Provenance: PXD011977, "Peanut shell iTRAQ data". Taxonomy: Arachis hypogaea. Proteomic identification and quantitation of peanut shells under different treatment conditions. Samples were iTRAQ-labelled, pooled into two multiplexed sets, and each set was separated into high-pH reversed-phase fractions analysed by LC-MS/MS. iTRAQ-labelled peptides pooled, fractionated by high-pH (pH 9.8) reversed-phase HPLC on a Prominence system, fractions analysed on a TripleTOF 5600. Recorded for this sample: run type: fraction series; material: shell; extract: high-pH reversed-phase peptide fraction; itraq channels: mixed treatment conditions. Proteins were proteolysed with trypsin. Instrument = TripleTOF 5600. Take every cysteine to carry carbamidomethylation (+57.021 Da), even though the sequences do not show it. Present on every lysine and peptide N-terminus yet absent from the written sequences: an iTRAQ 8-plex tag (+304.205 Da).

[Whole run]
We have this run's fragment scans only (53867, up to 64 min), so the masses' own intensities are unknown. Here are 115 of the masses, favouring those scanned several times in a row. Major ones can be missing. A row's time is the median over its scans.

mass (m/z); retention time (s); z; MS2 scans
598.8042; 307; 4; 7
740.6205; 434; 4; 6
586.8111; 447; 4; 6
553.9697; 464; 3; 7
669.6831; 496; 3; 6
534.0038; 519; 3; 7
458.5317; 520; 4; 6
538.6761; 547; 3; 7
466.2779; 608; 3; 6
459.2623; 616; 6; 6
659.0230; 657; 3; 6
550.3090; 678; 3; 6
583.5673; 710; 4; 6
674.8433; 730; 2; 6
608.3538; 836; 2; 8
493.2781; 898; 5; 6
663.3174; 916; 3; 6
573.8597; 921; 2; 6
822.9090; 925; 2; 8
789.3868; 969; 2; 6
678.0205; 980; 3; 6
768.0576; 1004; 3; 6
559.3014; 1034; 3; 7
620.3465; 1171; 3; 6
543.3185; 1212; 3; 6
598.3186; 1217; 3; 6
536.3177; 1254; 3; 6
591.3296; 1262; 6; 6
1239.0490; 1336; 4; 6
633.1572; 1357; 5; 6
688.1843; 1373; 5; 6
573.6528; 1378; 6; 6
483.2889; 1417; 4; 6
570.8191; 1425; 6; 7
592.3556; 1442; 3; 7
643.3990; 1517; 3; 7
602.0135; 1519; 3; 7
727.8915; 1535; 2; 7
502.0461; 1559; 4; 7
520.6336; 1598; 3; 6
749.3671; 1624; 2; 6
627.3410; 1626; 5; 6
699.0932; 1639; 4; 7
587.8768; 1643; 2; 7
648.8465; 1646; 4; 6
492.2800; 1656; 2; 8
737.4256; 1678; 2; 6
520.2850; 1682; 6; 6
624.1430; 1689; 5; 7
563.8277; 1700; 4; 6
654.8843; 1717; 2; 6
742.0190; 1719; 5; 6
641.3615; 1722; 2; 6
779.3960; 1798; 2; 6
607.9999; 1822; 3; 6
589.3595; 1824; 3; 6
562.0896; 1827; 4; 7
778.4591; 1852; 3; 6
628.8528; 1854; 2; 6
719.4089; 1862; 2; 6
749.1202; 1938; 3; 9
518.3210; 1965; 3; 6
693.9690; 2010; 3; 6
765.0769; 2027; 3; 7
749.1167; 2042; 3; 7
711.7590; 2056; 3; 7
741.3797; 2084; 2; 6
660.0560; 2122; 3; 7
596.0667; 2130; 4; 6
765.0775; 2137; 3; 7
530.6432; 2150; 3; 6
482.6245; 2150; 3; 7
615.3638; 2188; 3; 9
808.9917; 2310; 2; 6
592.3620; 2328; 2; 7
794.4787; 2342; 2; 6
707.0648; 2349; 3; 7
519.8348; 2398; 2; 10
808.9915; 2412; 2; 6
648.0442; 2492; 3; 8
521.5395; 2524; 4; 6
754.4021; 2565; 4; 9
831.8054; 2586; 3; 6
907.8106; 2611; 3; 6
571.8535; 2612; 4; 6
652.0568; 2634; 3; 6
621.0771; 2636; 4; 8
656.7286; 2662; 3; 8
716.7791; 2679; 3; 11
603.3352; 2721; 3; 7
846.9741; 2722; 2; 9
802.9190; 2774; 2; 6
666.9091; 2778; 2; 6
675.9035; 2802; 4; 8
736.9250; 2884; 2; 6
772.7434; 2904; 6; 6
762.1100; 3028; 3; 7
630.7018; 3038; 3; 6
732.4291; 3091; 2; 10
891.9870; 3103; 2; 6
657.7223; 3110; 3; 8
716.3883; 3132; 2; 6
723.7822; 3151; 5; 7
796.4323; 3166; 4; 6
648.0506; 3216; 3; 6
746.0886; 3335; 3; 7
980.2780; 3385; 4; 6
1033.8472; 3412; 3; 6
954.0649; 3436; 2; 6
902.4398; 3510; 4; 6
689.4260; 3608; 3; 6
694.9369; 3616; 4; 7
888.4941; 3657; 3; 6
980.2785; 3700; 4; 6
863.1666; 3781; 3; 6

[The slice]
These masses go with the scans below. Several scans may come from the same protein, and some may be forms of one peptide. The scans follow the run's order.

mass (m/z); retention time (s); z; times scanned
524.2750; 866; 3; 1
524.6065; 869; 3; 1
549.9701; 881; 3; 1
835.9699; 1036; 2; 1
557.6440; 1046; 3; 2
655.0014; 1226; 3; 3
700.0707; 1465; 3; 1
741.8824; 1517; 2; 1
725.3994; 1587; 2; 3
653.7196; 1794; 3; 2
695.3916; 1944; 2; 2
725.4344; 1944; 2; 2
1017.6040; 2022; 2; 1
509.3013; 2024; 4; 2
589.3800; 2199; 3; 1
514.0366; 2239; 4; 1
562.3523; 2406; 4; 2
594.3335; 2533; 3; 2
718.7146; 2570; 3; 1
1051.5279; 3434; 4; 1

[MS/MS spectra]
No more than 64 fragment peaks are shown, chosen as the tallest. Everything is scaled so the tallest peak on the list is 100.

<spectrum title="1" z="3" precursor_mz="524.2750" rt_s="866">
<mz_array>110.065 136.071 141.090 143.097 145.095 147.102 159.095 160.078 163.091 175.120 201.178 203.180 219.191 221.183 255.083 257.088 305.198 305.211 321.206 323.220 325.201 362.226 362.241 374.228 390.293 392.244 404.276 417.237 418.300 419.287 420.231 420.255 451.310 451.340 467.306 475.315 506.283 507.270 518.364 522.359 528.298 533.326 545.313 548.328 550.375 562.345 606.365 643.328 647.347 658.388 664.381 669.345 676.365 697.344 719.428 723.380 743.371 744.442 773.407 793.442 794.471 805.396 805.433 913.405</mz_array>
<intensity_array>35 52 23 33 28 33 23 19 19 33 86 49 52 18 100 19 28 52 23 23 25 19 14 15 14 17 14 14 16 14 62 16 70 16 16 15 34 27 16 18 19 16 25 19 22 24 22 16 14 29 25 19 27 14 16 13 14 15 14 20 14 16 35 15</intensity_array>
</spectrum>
Proposed sequence: YGGDTDLQLER
Certainty: 90%
Not ruled out: n/a
Peak assignments:
305.211	intact tag
175.120	y1
658.388	y5
545.313	y4
669.345	a4
913.405	b6
417.237	y3
773.407	y6
697.344	b4

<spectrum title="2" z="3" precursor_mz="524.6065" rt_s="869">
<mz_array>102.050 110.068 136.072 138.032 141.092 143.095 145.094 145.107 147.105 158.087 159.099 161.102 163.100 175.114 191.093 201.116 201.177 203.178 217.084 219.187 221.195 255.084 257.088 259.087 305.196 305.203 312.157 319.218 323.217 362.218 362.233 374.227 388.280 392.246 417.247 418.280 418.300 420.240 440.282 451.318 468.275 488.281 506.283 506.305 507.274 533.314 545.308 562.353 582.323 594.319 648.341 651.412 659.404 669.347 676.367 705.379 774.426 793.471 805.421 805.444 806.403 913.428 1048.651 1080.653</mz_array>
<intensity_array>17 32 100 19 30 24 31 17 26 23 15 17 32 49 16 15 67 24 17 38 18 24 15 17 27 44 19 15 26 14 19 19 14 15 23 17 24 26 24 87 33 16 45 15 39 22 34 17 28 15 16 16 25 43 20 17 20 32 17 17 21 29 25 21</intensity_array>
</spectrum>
Proposed sequence: YGGDTDLQLER as its M+1 isotope
Certainty: 40%
Not ruled out: n/a
Peak assignments:
545.308	y4
468.275	b1
913.428	b6
582.323	b3
440.282	a1
417.247	y3

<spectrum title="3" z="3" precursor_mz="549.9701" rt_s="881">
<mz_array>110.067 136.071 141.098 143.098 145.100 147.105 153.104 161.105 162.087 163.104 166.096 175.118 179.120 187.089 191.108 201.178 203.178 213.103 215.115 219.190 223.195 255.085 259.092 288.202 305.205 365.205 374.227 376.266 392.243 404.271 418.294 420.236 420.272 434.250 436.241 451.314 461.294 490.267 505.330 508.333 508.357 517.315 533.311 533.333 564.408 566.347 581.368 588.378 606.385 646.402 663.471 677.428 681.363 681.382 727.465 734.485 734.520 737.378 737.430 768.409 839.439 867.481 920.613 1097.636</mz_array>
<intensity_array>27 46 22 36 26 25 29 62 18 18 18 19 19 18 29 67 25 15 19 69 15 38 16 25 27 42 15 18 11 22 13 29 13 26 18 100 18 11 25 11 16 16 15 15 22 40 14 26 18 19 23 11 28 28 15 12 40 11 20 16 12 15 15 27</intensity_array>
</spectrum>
Proposed sequence: DLIYASDDK
Certainty: 99%
Not ruled out: n/a
Peak assignments:
451.314	y1
566.347	y2
420.236	b1
681.363	y3
505.330	a2
646.402	b3
768.409	y4
533.333	b2
839.439	y5
392.243	a1

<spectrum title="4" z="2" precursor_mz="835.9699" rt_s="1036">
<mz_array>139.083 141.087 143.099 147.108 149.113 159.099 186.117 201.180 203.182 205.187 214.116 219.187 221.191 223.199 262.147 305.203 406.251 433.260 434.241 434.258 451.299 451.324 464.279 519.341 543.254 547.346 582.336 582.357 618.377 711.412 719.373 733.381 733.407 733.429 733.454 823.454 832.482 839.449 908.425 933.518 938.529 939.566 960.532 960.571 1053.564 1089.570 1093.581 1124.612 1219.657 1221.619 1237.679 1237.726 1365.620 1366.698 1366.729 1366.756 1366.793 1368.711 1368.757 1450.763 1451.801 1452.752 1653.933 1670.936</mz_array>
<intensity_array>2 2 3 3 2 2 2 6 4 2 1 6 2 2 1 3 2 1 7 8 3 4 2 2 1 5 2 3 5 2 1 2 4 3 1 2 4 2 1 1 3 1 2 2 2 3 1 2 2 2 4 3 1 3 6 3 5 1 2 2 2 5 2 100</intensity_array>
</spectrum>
Proposed sequence: EIADVQEMK
Certainty: 99%
Not ruled out: n/a
Peak assignments:
1670.936	prec
434.258	b1
618.377	b3
547.346	b2
451.324	y1
832.482	b5
733.407	b4
1237.679	y8
582.357	y2
938.529	y5
1089.570	b7
1053.564	y6
960.532	b6
1124.612	y7
519.341	a2
1219.657	y8-H2O
711.412	y3
839.449	y4

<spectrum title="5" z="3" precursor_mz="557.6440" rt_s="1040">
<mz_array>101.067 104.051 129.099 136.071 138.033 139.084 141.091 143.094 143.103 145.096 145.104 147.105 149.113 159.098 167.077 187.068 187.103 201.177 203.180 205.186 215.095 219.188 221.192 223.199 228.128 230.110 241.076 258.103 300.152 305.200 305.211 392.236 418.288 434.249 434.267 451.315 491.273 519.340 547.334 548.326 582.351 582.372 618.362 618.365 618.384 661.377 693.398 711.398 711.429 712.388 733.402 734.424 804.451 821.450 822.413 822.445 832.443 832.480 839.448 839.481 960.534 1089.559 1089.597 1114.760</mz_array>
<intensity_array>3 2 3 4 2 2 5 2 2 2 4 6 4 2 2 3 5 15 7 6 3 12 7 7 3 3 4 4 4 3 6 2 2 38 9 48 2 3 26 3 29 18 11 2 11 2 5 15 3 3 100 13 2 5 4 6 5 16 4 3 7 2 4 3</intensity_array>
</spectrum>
Same neutral mass as scan 4, in a different charge state and at about the same time. Recurring here: scan 4's b4, b5, b6, b7, y1, y2, y3 and y4.
Proposed sequence: EIADVQEMK
Certainty: 99%
Not ruled out: n/a
Peak assignments:
733.402	b4
451.315	y1
434.249	b1
582.351	y2
547.334	b2
832.480	b5
711.398	y3
618.384	b3
960.534	b6
305.211	intact tag
822.445	y4-NH3
693.398	y3-H2O
821.450	y4-H2O
300.152	internal IAD
839.448	y4
519.340	a2
104.051	immonium M
1089.559	b7

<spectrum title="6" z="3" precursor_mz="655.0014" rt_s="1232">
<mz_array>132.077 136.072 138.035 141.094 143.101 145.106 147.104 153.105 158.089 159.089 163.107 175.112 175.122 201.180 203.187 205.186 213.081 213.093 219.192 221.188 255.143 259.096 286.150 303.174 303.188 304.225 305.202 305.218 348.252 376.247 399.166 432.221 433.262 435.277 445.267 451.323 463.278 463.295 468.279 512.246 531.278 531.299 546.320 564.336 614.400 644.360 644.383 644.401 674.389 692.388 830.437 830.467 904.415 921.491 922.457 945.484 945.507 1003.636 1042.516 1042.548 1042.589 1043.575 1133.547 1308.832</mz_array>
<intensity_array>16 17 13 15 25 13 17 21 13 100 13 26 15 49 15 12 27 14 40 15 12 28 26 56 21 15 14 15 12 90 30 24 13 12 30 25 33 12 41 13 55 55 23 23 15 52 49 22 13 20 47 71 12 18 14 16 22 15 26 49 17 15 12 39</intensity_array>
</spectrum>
Proposed sequence: ASTQNDPDWLVEQR
Certainty: 99%
Not ruled out: n/a
Peak assignments:
159.089	immonium W
376.247	b1
830.467	y6
303.174	y2
531.299	y4
644.383	y5
463.278	b2
445.267	b2-H2O
399.166	internal PDW
1042.516	y8
286.150	y2-NH3
432.221	y3
546.320	b3-H2O
564.336	b3
692.388	b4
945.484	y7
175.122	y1
158.089	y1-NH3
674.389	b4-H2O
1133.547	b8
348.252	a1
904.415	b6-NH3

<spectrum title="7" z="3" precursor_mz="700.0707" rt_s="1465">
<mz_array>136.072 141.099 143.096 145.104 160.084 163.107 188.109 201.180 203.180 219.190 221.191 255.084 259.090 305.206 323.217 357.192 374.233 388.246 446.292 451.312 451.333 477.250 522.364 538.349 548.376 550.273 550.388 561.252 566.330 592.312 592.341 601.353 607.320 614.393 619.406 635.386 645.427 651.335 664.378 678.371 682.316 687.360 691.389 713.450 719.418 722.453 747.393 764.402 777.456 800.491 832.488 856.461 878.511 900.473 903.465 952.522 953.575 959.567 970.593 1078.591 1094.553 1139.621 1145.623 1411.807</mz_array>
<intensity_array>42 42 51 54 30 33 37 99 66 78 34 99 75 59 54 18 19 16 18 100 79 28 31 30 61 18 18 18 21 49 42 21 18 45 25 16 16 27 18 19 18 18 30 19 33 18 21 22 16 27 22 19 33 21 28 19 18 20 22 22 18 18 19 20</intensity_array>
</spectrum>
Proposed sequence: unassigned

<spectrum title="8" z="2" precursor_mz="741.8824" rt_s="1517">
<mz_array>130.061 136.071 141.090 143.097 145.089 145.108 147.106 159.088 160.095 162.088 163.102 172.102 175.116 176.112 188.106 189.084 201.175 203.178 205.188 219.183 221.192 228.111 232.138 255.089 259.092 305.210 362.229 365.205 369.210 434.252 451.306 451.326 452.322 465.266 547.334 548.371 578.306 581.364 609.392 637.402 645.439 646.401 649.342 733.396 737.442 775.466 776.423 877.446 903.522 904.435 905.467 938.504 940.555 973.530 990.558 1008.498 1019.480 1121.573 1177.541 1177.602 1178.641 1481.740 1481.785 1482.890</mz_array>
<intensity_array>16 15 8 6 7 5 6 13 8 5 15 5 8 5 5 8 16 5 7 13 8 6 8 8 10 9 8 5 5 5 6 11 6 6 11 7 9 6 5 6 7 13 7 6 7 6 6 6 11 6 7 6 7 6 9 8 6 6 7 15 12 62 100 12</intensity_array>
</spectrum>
Proposed sequence: GTDAVEMLEGR as its M+1 isotope
Certainty: 90%
Not ruled out: n/a
Peak assignments:
1481.740	prec
305.210	intact tag
578.306	b3
362.229	b1
1008.498	b7
175.116	y1
232.138	y2
649.342	b4
877.446	b6
904.435	y8
1019.480	y9
1121.573	b8

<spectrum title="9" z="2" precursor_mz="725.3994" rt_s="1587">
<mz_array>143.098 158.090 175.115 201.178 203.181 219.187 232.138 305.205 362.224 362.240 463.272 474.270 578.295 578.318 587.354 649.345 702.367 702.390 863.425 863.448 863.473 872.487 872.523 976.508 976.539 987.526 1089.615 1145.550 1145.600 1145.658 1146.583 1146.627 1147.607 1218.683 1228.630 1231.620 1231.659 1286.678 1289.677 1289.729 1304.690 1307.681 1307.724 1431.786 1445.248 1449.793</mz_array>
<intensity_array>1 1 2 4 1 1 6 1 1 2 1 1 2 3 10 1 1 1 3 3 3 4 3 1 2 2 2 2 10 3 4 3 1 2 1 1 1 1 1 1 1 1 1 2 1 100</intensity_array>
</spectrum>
Proposed sequence: GTDAVDILEGR
Certainty: 99%
Not ruled out: n/a
Peak assignments:
1449.793	prec
587.354	y5
232.138	y2
872.487	y8
863.448	b6
578.318	b3
1089.615	b8
175.115	y1
987.526	y9
362.240	b1
976.539	b7
649.345	b4
158.090	y1-NH3
474.270	y4
702.367	y6

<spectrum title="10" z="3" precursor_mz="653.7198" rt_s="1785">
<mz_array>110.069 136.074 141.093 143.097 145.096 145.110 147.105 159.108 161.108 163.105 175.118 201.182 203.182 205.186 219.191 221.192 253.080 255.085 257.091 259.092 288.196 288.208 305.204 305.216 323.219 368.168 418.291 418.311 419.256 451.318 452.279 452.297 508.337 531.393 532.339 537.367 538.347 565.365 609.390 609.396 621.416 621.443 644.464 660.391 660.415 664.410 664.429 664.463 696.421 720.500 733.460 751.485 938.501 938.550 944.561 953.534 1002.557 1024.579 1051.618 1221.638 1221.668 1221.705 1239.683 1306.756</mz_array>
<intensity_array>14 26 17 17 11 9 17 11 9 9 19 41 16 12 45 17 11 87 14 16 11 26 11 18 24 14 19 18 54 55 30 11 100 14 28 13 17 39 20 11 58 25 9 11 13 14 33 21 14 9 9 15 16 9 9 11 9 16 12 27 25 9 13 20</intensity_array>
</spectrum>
Proposed sequence: FLVSN[Deamidated]SAAGSVIGK
Certainty: 95%
Not ruled out: n/a
Peak assignments:
508.337	y2
621.416	y3
451.318	y1
565.365	b2
664.429	b3
452.279	b1
1221.638	b10-H2O
1024.579	b7
537.367	a2
953.534	b6
733.460	b4-H2O
720.500	y4

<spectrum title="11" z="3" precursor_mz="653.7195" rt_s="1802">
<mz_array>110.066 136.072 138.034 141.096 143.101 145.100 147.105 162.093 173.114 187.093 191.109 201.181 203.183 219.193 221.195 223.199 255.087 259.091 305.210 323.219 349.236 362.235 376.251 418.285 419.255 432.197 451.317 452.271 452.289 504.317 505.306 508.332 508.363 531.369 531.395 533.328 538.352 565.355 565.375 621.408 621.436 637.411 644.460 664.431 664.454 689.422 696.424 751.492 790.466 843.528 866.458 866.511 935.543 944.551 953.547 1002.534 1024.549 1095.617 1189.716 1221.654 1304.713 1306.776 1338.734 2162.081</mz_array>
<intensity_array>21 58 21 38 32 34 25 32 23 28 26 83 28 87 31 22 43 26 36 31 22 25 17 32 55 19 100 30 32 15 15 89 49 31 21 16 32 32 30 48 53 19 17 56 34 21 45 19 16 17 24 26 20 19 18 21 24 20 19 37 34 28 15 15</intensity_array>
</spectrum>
The same precursor as scan 10 and at about the same time. Shared peaks include that scan's b1, b2, b3, b6, y1 and y2.
Proposed sequence: FLVSN[Deamidated]SAAGSVIGK
Certainty: 98%
Not ruled out: n/a
Peak assignments:
451.317	y1
508.332	y2
664.431	b3
621.436	y3
1221.654	b10-H2O
452.289	b1
565.375	b2
866.511	b5
1024.549	b7
1095.617	b8
953.547	b6
1338.734	b11

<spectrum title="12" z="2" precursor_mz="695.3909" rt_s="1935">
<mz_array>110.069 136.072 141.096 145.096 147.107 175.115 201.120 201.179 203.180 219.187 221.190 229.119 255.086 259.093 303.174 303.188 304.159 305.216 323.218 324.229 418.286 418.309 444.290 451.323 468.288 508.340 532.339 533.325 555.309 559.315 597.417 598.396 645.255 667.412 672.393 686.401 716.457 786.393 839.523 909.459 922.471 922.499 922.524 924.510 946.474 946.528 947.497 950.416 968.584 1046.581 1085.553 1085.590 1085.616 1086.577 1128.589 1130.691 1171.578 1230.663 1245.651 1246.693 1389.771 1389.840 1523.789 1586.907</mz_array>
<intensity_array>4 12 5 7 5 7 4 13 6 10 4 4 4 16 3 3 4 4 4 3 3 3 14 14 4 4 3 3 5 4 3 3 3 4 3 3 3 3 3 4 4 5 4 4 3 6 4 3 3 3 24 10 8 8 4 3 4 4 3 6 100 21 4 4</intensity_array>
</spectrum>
Proposed sequence: YSYLDVIGR
Certainty: 90%
Not ruled out: n/a
Peak assignments:
444.290	y4
136.072	immonium Y
175.115	y1
555.309	b2
922.499	y8
559.315	y5
946.474	b5
672.393	y6

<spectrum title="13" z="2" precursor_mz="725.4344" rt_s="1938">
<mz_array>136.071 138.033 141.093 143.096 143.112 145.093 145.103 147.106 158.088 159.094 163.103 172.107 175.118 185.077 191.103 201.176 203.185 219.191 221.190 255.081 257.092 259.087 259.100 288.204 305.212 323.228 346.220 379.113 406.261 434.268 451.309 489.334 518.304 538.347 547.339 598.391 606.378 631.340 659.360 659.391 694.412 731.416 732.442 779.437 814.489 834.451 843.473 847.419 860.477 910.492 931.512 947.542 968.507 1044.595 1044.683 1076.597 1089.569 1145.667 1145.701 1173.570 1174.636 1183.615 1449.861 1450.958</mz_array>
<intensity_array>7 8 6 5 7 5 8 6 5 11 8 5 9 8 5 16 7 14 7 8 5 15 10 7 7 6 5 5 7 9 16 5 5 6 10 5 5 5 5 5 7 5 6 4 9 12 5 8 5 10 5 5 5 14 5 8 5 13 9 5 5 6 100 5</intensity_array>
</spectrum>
Proposed sequence: TLSILSNEIR
Certainty: 80%
Not ruled out: n/a
Peak assignments:
1449.861	prec
1044.595	y9
175.118	y1
288.204	y2
305.212	intact tag
406.261	b1
606.378	b3
731.416	y6
931.512	y8

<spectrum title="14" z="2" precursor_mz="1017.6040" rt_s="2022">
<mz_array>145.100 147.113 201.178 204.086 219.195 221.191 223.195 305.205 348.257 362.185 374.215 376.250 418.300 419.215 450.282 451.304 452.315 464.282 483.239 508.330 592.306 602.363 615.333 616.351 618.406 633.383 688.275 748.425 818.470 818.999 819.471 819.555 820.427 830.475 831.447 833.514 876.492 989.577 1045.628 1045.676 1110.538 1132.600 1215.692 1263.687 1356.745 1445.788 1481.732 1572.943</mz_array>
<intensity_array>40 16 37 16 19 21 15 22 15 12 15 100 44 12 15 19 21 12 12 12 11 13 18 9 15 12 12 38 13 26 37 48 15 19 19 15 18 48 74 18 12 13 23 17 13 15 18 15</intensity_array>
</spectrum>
Proposed sequence: APQFQLPEPLTGK
Certainty: 98%
Not ruled out: n/a
Peak assignments:
376.250	b1
1045.628	y7
989.577	b6
748.425	b4
1215.692	b8
876.492	b5
348.257	a1
508.330	y2

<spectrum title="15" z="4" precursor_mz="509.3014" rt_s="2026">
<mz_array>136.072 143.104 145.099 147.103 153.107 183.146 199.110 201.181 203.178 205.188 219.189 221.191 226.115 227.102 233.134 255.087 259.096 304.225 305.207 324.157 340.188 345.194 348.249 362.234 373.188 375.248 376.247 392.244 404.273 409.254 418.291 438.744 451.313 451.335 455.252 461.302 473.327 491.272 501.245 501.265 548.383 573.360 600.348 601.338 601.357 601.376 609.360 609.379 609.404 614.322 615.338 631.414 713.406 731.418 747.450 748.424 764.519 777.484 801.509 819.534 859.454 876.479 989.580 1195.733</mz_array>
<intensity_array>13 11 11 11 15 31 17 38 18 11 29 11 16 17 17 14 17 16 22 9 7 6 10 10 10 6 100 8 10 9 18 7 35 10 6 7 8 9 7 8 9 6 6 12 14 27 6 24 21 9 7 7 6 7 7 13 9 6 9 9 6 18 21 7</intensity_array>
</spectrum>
Same neutral mass as scan 14, in a different charge state and at about the same time. The peaks in common include that scan's b1, b4, b5 and b6.
Proposed sequence: APQFQLPEPLTGK
Certainty: 99%
Not ruled out: n/a
Peak assignments:
376.247	b1
451.313	y1
609.379	y3
989.580	b6
876.479	b5
601.357	b3
748.424	b4
348.249	a1
614.322	internal PQFQL
801.509	y5-H2O
501.245	internal PQFQ
573.360	a3
859.454	b5-NH3

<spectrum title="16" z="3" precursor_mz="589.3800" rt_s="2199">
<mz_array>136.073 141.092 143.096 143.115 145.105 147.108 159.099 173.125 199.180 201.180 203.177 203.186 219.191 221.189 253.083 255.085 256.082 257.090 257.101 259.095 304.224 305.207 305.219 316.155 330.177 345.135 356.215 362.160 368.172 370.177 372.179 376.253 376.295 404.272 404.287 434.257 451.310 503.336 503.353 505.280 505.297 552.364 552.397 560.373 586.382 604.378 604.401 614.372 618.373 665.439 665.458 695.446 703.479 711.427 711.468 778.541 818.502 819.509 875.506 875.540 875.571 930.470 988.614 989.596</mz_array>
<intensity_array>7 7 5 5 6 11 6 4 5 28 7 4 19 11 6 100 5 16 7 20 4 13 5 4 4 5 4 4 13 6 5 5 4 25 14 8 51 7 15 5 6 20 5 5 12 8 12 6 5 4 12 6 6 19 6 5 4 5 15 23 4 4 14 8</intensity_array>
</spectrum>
Proposed sequence: VVTVDGILLTK
Certainty: 99%
Not ruled out: n/a
Peak assignments:
451.310	y1
552.364	y2
875.506	b6
503.353	b2
404.287	b1
988.614	b7
665.458	y3
604.401	b3
586.382	b3-H2O
703.479	b4
778.541	y4
818.502	b5
316.155	internal TVD
376.295	a1

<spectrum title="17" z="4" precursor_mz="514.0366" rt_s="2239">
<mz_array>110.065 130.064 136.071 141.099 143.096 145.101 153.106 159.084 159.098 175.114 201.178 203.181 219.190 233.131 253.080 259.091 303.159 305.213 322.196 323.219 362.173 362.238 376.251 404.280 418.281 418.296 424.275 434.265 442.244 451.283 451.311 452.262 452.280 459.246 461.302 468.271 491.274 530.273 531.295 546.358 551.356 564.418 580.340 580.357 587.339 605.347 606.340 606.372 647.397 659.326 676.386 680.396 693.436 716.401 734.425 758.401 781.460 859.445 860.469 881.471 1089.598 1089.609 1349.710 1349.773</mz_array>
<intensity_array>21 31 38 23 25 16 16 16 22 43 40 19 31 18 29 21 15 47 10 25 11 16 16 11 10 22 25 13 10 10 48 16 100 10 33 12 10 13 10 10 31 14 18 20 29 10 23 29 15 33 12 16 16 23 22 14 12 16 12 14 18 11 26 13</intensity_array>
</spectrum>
Proposed sequence: none found

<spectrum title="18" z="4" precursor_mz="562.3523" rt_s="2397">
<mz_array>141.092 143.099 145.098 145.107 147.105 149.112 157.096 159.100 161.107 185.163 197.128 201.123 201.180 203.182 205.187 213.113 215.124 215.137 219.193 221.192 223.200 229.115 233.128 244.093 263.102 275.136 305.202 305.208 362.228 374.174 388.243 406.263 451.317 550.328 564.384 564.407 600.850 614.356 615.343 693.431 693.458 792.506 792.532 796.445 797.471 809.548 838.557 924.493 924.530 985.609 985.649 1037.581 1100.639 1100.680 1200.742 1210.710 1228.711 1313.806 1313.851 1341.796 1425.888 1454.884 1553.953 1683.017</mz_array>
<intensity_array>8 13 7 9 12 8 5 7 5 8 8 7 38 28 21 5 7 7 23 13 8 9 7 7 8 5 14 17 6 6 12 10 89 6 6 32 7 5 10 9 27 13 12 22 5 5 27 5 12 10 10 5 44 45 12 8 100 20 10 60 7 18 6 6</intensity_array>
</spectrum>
Proposed sequence: TKFDQLLVELK
Certainty: 99%
Not ruled out: n/a
Peak assignments:
1228.711	b5
451.317	y1
1341.796	b6
1100.639	b4
564.407	y2
838.557	b2
1313.806	a6
1454.884	b7
792.506	y4
388.243	y4-NH3 2+
985.609	b3
406.263	b1
693.431	y3
1210.710	b5-H2O
263.102	internal FD
244.093	internal DQ
1553.953	b8
1683.017	b9

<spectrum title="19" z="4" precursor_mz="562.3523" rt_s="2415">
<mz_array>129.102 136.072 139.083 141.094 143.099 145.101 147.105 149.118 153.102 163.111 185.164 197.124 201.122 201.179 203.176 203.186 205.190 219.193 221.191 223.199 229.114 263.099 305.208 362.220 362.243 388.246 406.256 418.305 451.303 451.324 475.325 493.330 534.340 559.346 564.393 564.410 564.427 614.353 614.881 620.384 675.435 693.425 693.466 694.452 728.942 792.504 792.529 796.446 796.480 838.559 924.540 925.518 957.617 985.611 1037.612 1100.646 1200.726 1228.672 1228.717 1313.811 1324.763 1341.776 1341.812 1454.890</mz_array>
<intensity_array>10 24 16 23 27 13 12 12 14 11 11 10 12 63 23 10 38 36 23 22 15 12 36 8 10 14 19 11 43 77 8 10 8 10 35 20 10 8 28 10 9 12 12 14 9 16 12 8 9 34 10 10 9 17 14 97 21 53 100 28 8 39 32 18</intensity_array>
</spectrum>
Same precursor as scan 18 and at about the same time. The peaks in common include that scan's b3, b4, b5, b6, b7, y1, y2 and y4.
Proposed sequence: TKFDQLLVELK
Certainty: 99%
Not ruled out: n/a
Peak assignments:
1228.717	b5
1100.646	b4
451.324	y1
838.559	b2
1341.812	b6
1313.811	a6
1200.726	a5
564.410	y2
406.256	b1
1454.890	b7
985.611	b3
792.504	y4
388.246	y4-NH3 2+
675.435	y3-H2O
957.617	a3
1324.763	b6-NH3

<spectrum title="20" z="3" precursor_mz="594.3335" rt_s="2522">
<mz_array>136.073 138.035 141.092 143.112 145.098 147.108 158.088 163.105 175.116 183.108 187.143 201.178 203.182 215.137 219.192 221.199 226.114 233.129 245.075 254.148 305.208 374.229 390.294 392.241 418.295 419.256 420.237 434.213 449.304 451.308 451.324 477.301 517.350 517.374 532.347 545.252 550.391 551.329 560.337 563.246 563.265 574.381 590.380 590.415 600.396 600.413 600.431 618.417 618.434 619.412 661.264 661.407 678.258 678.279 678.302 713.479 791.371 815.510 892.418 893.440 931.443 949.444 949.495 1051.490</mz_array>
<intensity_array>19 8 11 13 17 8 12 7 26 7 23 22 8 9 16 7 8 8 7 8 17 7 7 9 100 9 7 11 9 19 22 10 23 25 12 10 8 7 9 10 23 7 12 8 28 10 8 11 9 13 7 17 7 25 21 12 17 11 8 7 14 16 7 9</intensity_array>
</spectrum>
Proposed sequence: LVTLTGTLDEQMR
Certainty: 99%
Not ruled out: n/a
Peak assignments:
418.295	b1
600.396	b3-H2O
175.116	y1
678.279	y5
517.374	b2
563.265	y4
791.371	y6
949.444	y8
931.443	y8-H2O
713.479	b4-H2O
434.213	y3
618.417	b3
545.252	y4-H2O
590.415	a3
892.418	y7
661.264	y5-NH3

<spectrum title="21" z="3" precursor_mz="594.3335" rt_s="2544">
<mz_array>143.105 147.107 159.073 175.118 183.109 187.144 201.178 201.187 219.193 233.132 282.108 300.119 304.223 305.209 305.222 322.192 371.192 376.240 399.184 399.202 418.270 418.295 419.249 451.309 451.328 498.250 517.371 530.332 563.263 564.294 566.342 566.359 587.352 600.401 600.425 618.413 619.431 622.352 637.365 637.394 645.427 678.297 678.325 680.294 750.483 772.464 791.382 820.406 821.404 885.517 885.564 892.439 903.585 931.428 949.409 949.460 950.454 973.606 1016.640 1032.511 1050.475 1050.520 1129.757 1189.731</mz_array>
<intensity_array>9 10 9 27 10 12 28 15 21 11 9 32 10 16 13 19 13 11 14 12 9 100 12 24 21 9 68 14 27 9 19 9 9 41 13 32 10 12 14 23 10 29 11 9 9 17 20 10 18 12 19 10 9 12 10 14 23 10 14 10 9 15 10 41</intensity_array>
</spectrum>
The same precursor as scan 20 and at about the same time. Recurring here: scan 20's b1, b2, b3, y1, y4 and y6.
Proposed sequence: LVTLTGTLDEQMR
Certainty: 99%
Not ruled out: n/a
Peak assignments:
418.295	b1
517.371	b2
600.401	b3-H2O
618.413	b3
678.297	y5
175.118	y1
563.263	y4
791.382	y6
931.428	y8-H2O
1050.475	y9

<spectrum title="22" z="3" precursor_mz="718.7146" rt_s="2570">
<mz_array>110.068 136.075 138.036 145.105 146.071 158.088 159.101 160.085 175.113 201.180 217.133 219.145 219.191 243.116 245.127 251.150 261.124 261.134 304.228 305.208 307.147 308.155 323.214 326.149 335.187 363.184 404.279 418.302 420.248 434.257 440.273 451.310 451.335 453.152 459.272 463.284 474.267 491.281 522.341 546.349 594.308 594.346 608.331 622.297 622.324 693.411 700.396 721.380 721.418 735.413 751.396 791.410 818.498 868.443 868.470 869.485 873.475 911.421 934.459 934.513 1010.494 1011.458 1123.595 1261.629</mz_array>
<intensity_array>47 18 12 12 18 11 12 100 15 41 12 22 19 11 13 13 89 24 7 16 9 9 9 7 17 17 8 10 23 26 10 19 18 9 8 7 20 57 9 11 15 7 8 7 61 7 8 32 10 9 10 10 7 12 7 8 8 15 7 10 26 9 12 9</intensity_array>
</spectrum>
Proposed sequence: no reliable match

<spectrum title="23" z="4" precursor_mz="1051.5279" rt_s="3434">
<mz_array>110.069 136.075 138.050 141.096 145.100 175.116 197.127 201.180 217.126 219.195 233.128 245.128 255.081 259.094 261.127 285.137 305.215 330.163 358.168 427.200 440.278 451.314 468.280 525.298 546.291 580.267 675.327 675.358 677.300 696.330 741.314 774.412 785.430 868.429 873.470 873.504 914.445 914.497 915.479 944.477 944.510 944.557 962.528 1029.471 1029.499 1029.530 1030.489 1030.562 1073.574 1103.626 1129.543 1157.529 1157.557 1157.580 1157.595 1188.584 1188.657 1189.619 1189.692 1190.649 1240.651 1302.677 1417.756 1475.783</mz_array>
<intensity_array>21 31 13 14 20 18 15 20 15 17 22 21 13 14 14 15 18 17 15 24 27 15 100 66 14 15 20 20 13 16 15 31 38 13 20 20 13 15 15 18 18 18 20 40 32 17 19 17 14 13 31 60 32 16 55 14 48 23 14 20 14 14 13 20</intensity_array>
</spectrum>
Proposed sequence: YGPYEDQPPYSYSPVLVHFENNNPFAVVEELER
Certainty: 90%
Not ruled out: n/a
Peak assignments:
468.280	b1
525.298	b2
1157.529	b7
1029.471	b6
136.075	immonium Y
774.412	y6
1129.543	a7
440.278	a1
110.069	immonium H
675.327	y5
873.470	y7
175.116	y1
305.215	intact tag
944.510	y8
1302.677	y11
546.291	y4
1073.574	y9-H2O
914.445	b5

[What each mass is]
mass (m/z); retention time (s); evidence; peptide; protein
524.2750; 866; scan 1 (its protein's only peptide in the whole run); YGGDTDLQLER; Tubulin beta chain (A0A445AJN6) (rests on one peptide)
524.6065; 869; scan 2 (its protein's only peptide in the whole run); YGGDTDLQLER as its M+1 isotope (only a guess); Tubulin beta chain (A0A445AJN6), if the peptide is right (rests on one peptide)
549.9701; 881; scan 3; DLIYASDDK; Structural maintenance of chromosomes protein (A0A445AEY8)
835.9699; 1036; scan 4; EIADVQEMK; ATP synthase subunit d, mitochondrial (A0A444XT34)
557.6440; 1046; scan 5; EIADVQEMK; ATP synthase subunit d, mitochondrial (A0A444XT34)
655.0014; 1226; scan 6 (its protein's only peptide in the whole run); ASTQNDPDWLVEQR; Lysosomal Pro-X carboxypeptidase (A0A445ESM2) (rests on one peptide)
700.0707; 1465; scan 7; unlabelled; -
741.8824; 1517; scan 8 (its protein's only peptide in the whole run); GTDAVEMLEGR as its M+1 isotope; Dynamin-type G domain-containing protein (A0A444Z8B7) (rests on one peptide)
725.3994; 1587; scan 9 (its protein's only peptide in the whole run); GTDAVDILEGR; a variant or close relative of Dynamin-type G domain-containing protein (A0A444Z8B7) (rests on one peptide)
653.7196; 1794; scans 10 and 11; FLVSN[Deamidated]SAAGSVIGK; K Homology domain-containing protein (A0A444XRP0)
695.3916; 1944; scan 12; YSYLDVIGR; Dolichyl-diphosphooligosaccharide--protein glycosyltransferase subunit 1 (A0A445BCW2)
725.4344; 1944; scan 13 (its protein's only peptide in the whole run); TLSILSNEIR (uncertain); Calcyclin-binding protein (A0A445DH69), if the peptide is right (rests on one peptide)
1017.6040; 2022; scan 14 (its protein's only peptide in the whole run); APQFQLPEPLTGK; Thioredoxin domain-containing protein (A0A445CAX1) (rests on one peptide)
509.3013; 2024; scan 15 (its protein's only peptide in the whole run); APQFQLPEPLTGK; Thioredoxin domain-containing protein (A0A445CAX1) (rests on one peptide)
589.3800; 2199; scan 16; VVTVDGILLTK; Structural maintenance of chromosomes protein (A0A445AEY8)
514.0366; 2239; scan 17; unlabelled; -
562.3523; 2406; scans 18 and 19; TKFDQLLVELK; ATP synthase subunit d, mitochondrial (A0A444XT34)
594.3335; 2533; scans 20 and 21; LVTLTGTLDEQMR; K Homology domain-containing protein (A0A444XRP0)
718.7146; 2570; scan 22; unlabelled; -
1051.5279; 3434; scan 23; YGPYEDQPPYSYSPVLVHFENNNPFAVVEELER; Dolichyl-diphosphooligosaccharide--protein glycosyltransferase subunit 1 (A0A445BCW2)

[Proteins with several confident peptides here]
- Scans 3 and 16: 2 peptides of Structural maintenance of chromosomes protein (Ahy_B02g058606, A0A445AEY8). These scans cover residues 70-78 and 656-666 of its 1231 residues.
- Scans 4, 5, 18 and 19: 2 peptides of ATP synthase subunit d, mitochondrial (Ahy_A09g041504, A0A444XT34). These scans cover residues 101-111 and 127-135 of its 168 residues.
- Scans 8 and 9: 2 peptides of Dynamin-type G domain-containing protein (Ahy_B05g078854, A0A444Z8B7) or of its close relatives.
- Scans 10, 11, 20 and 21: 2 peptides of K Homology domain-containing protein (Ahy_A09g042730, A0A444XRP0). These scans cover residues 40-53 and 171-183 of its 336 residues.
- Scans 12 and 23: 2 peptides of Dolichyl-diphosphooligosaccharide--protein glycosyltransferase subunit 1 (Ahy_A09g041478, A0A445BCW2). These scans cover residues 205-237 and 403-411 of its 470 residues.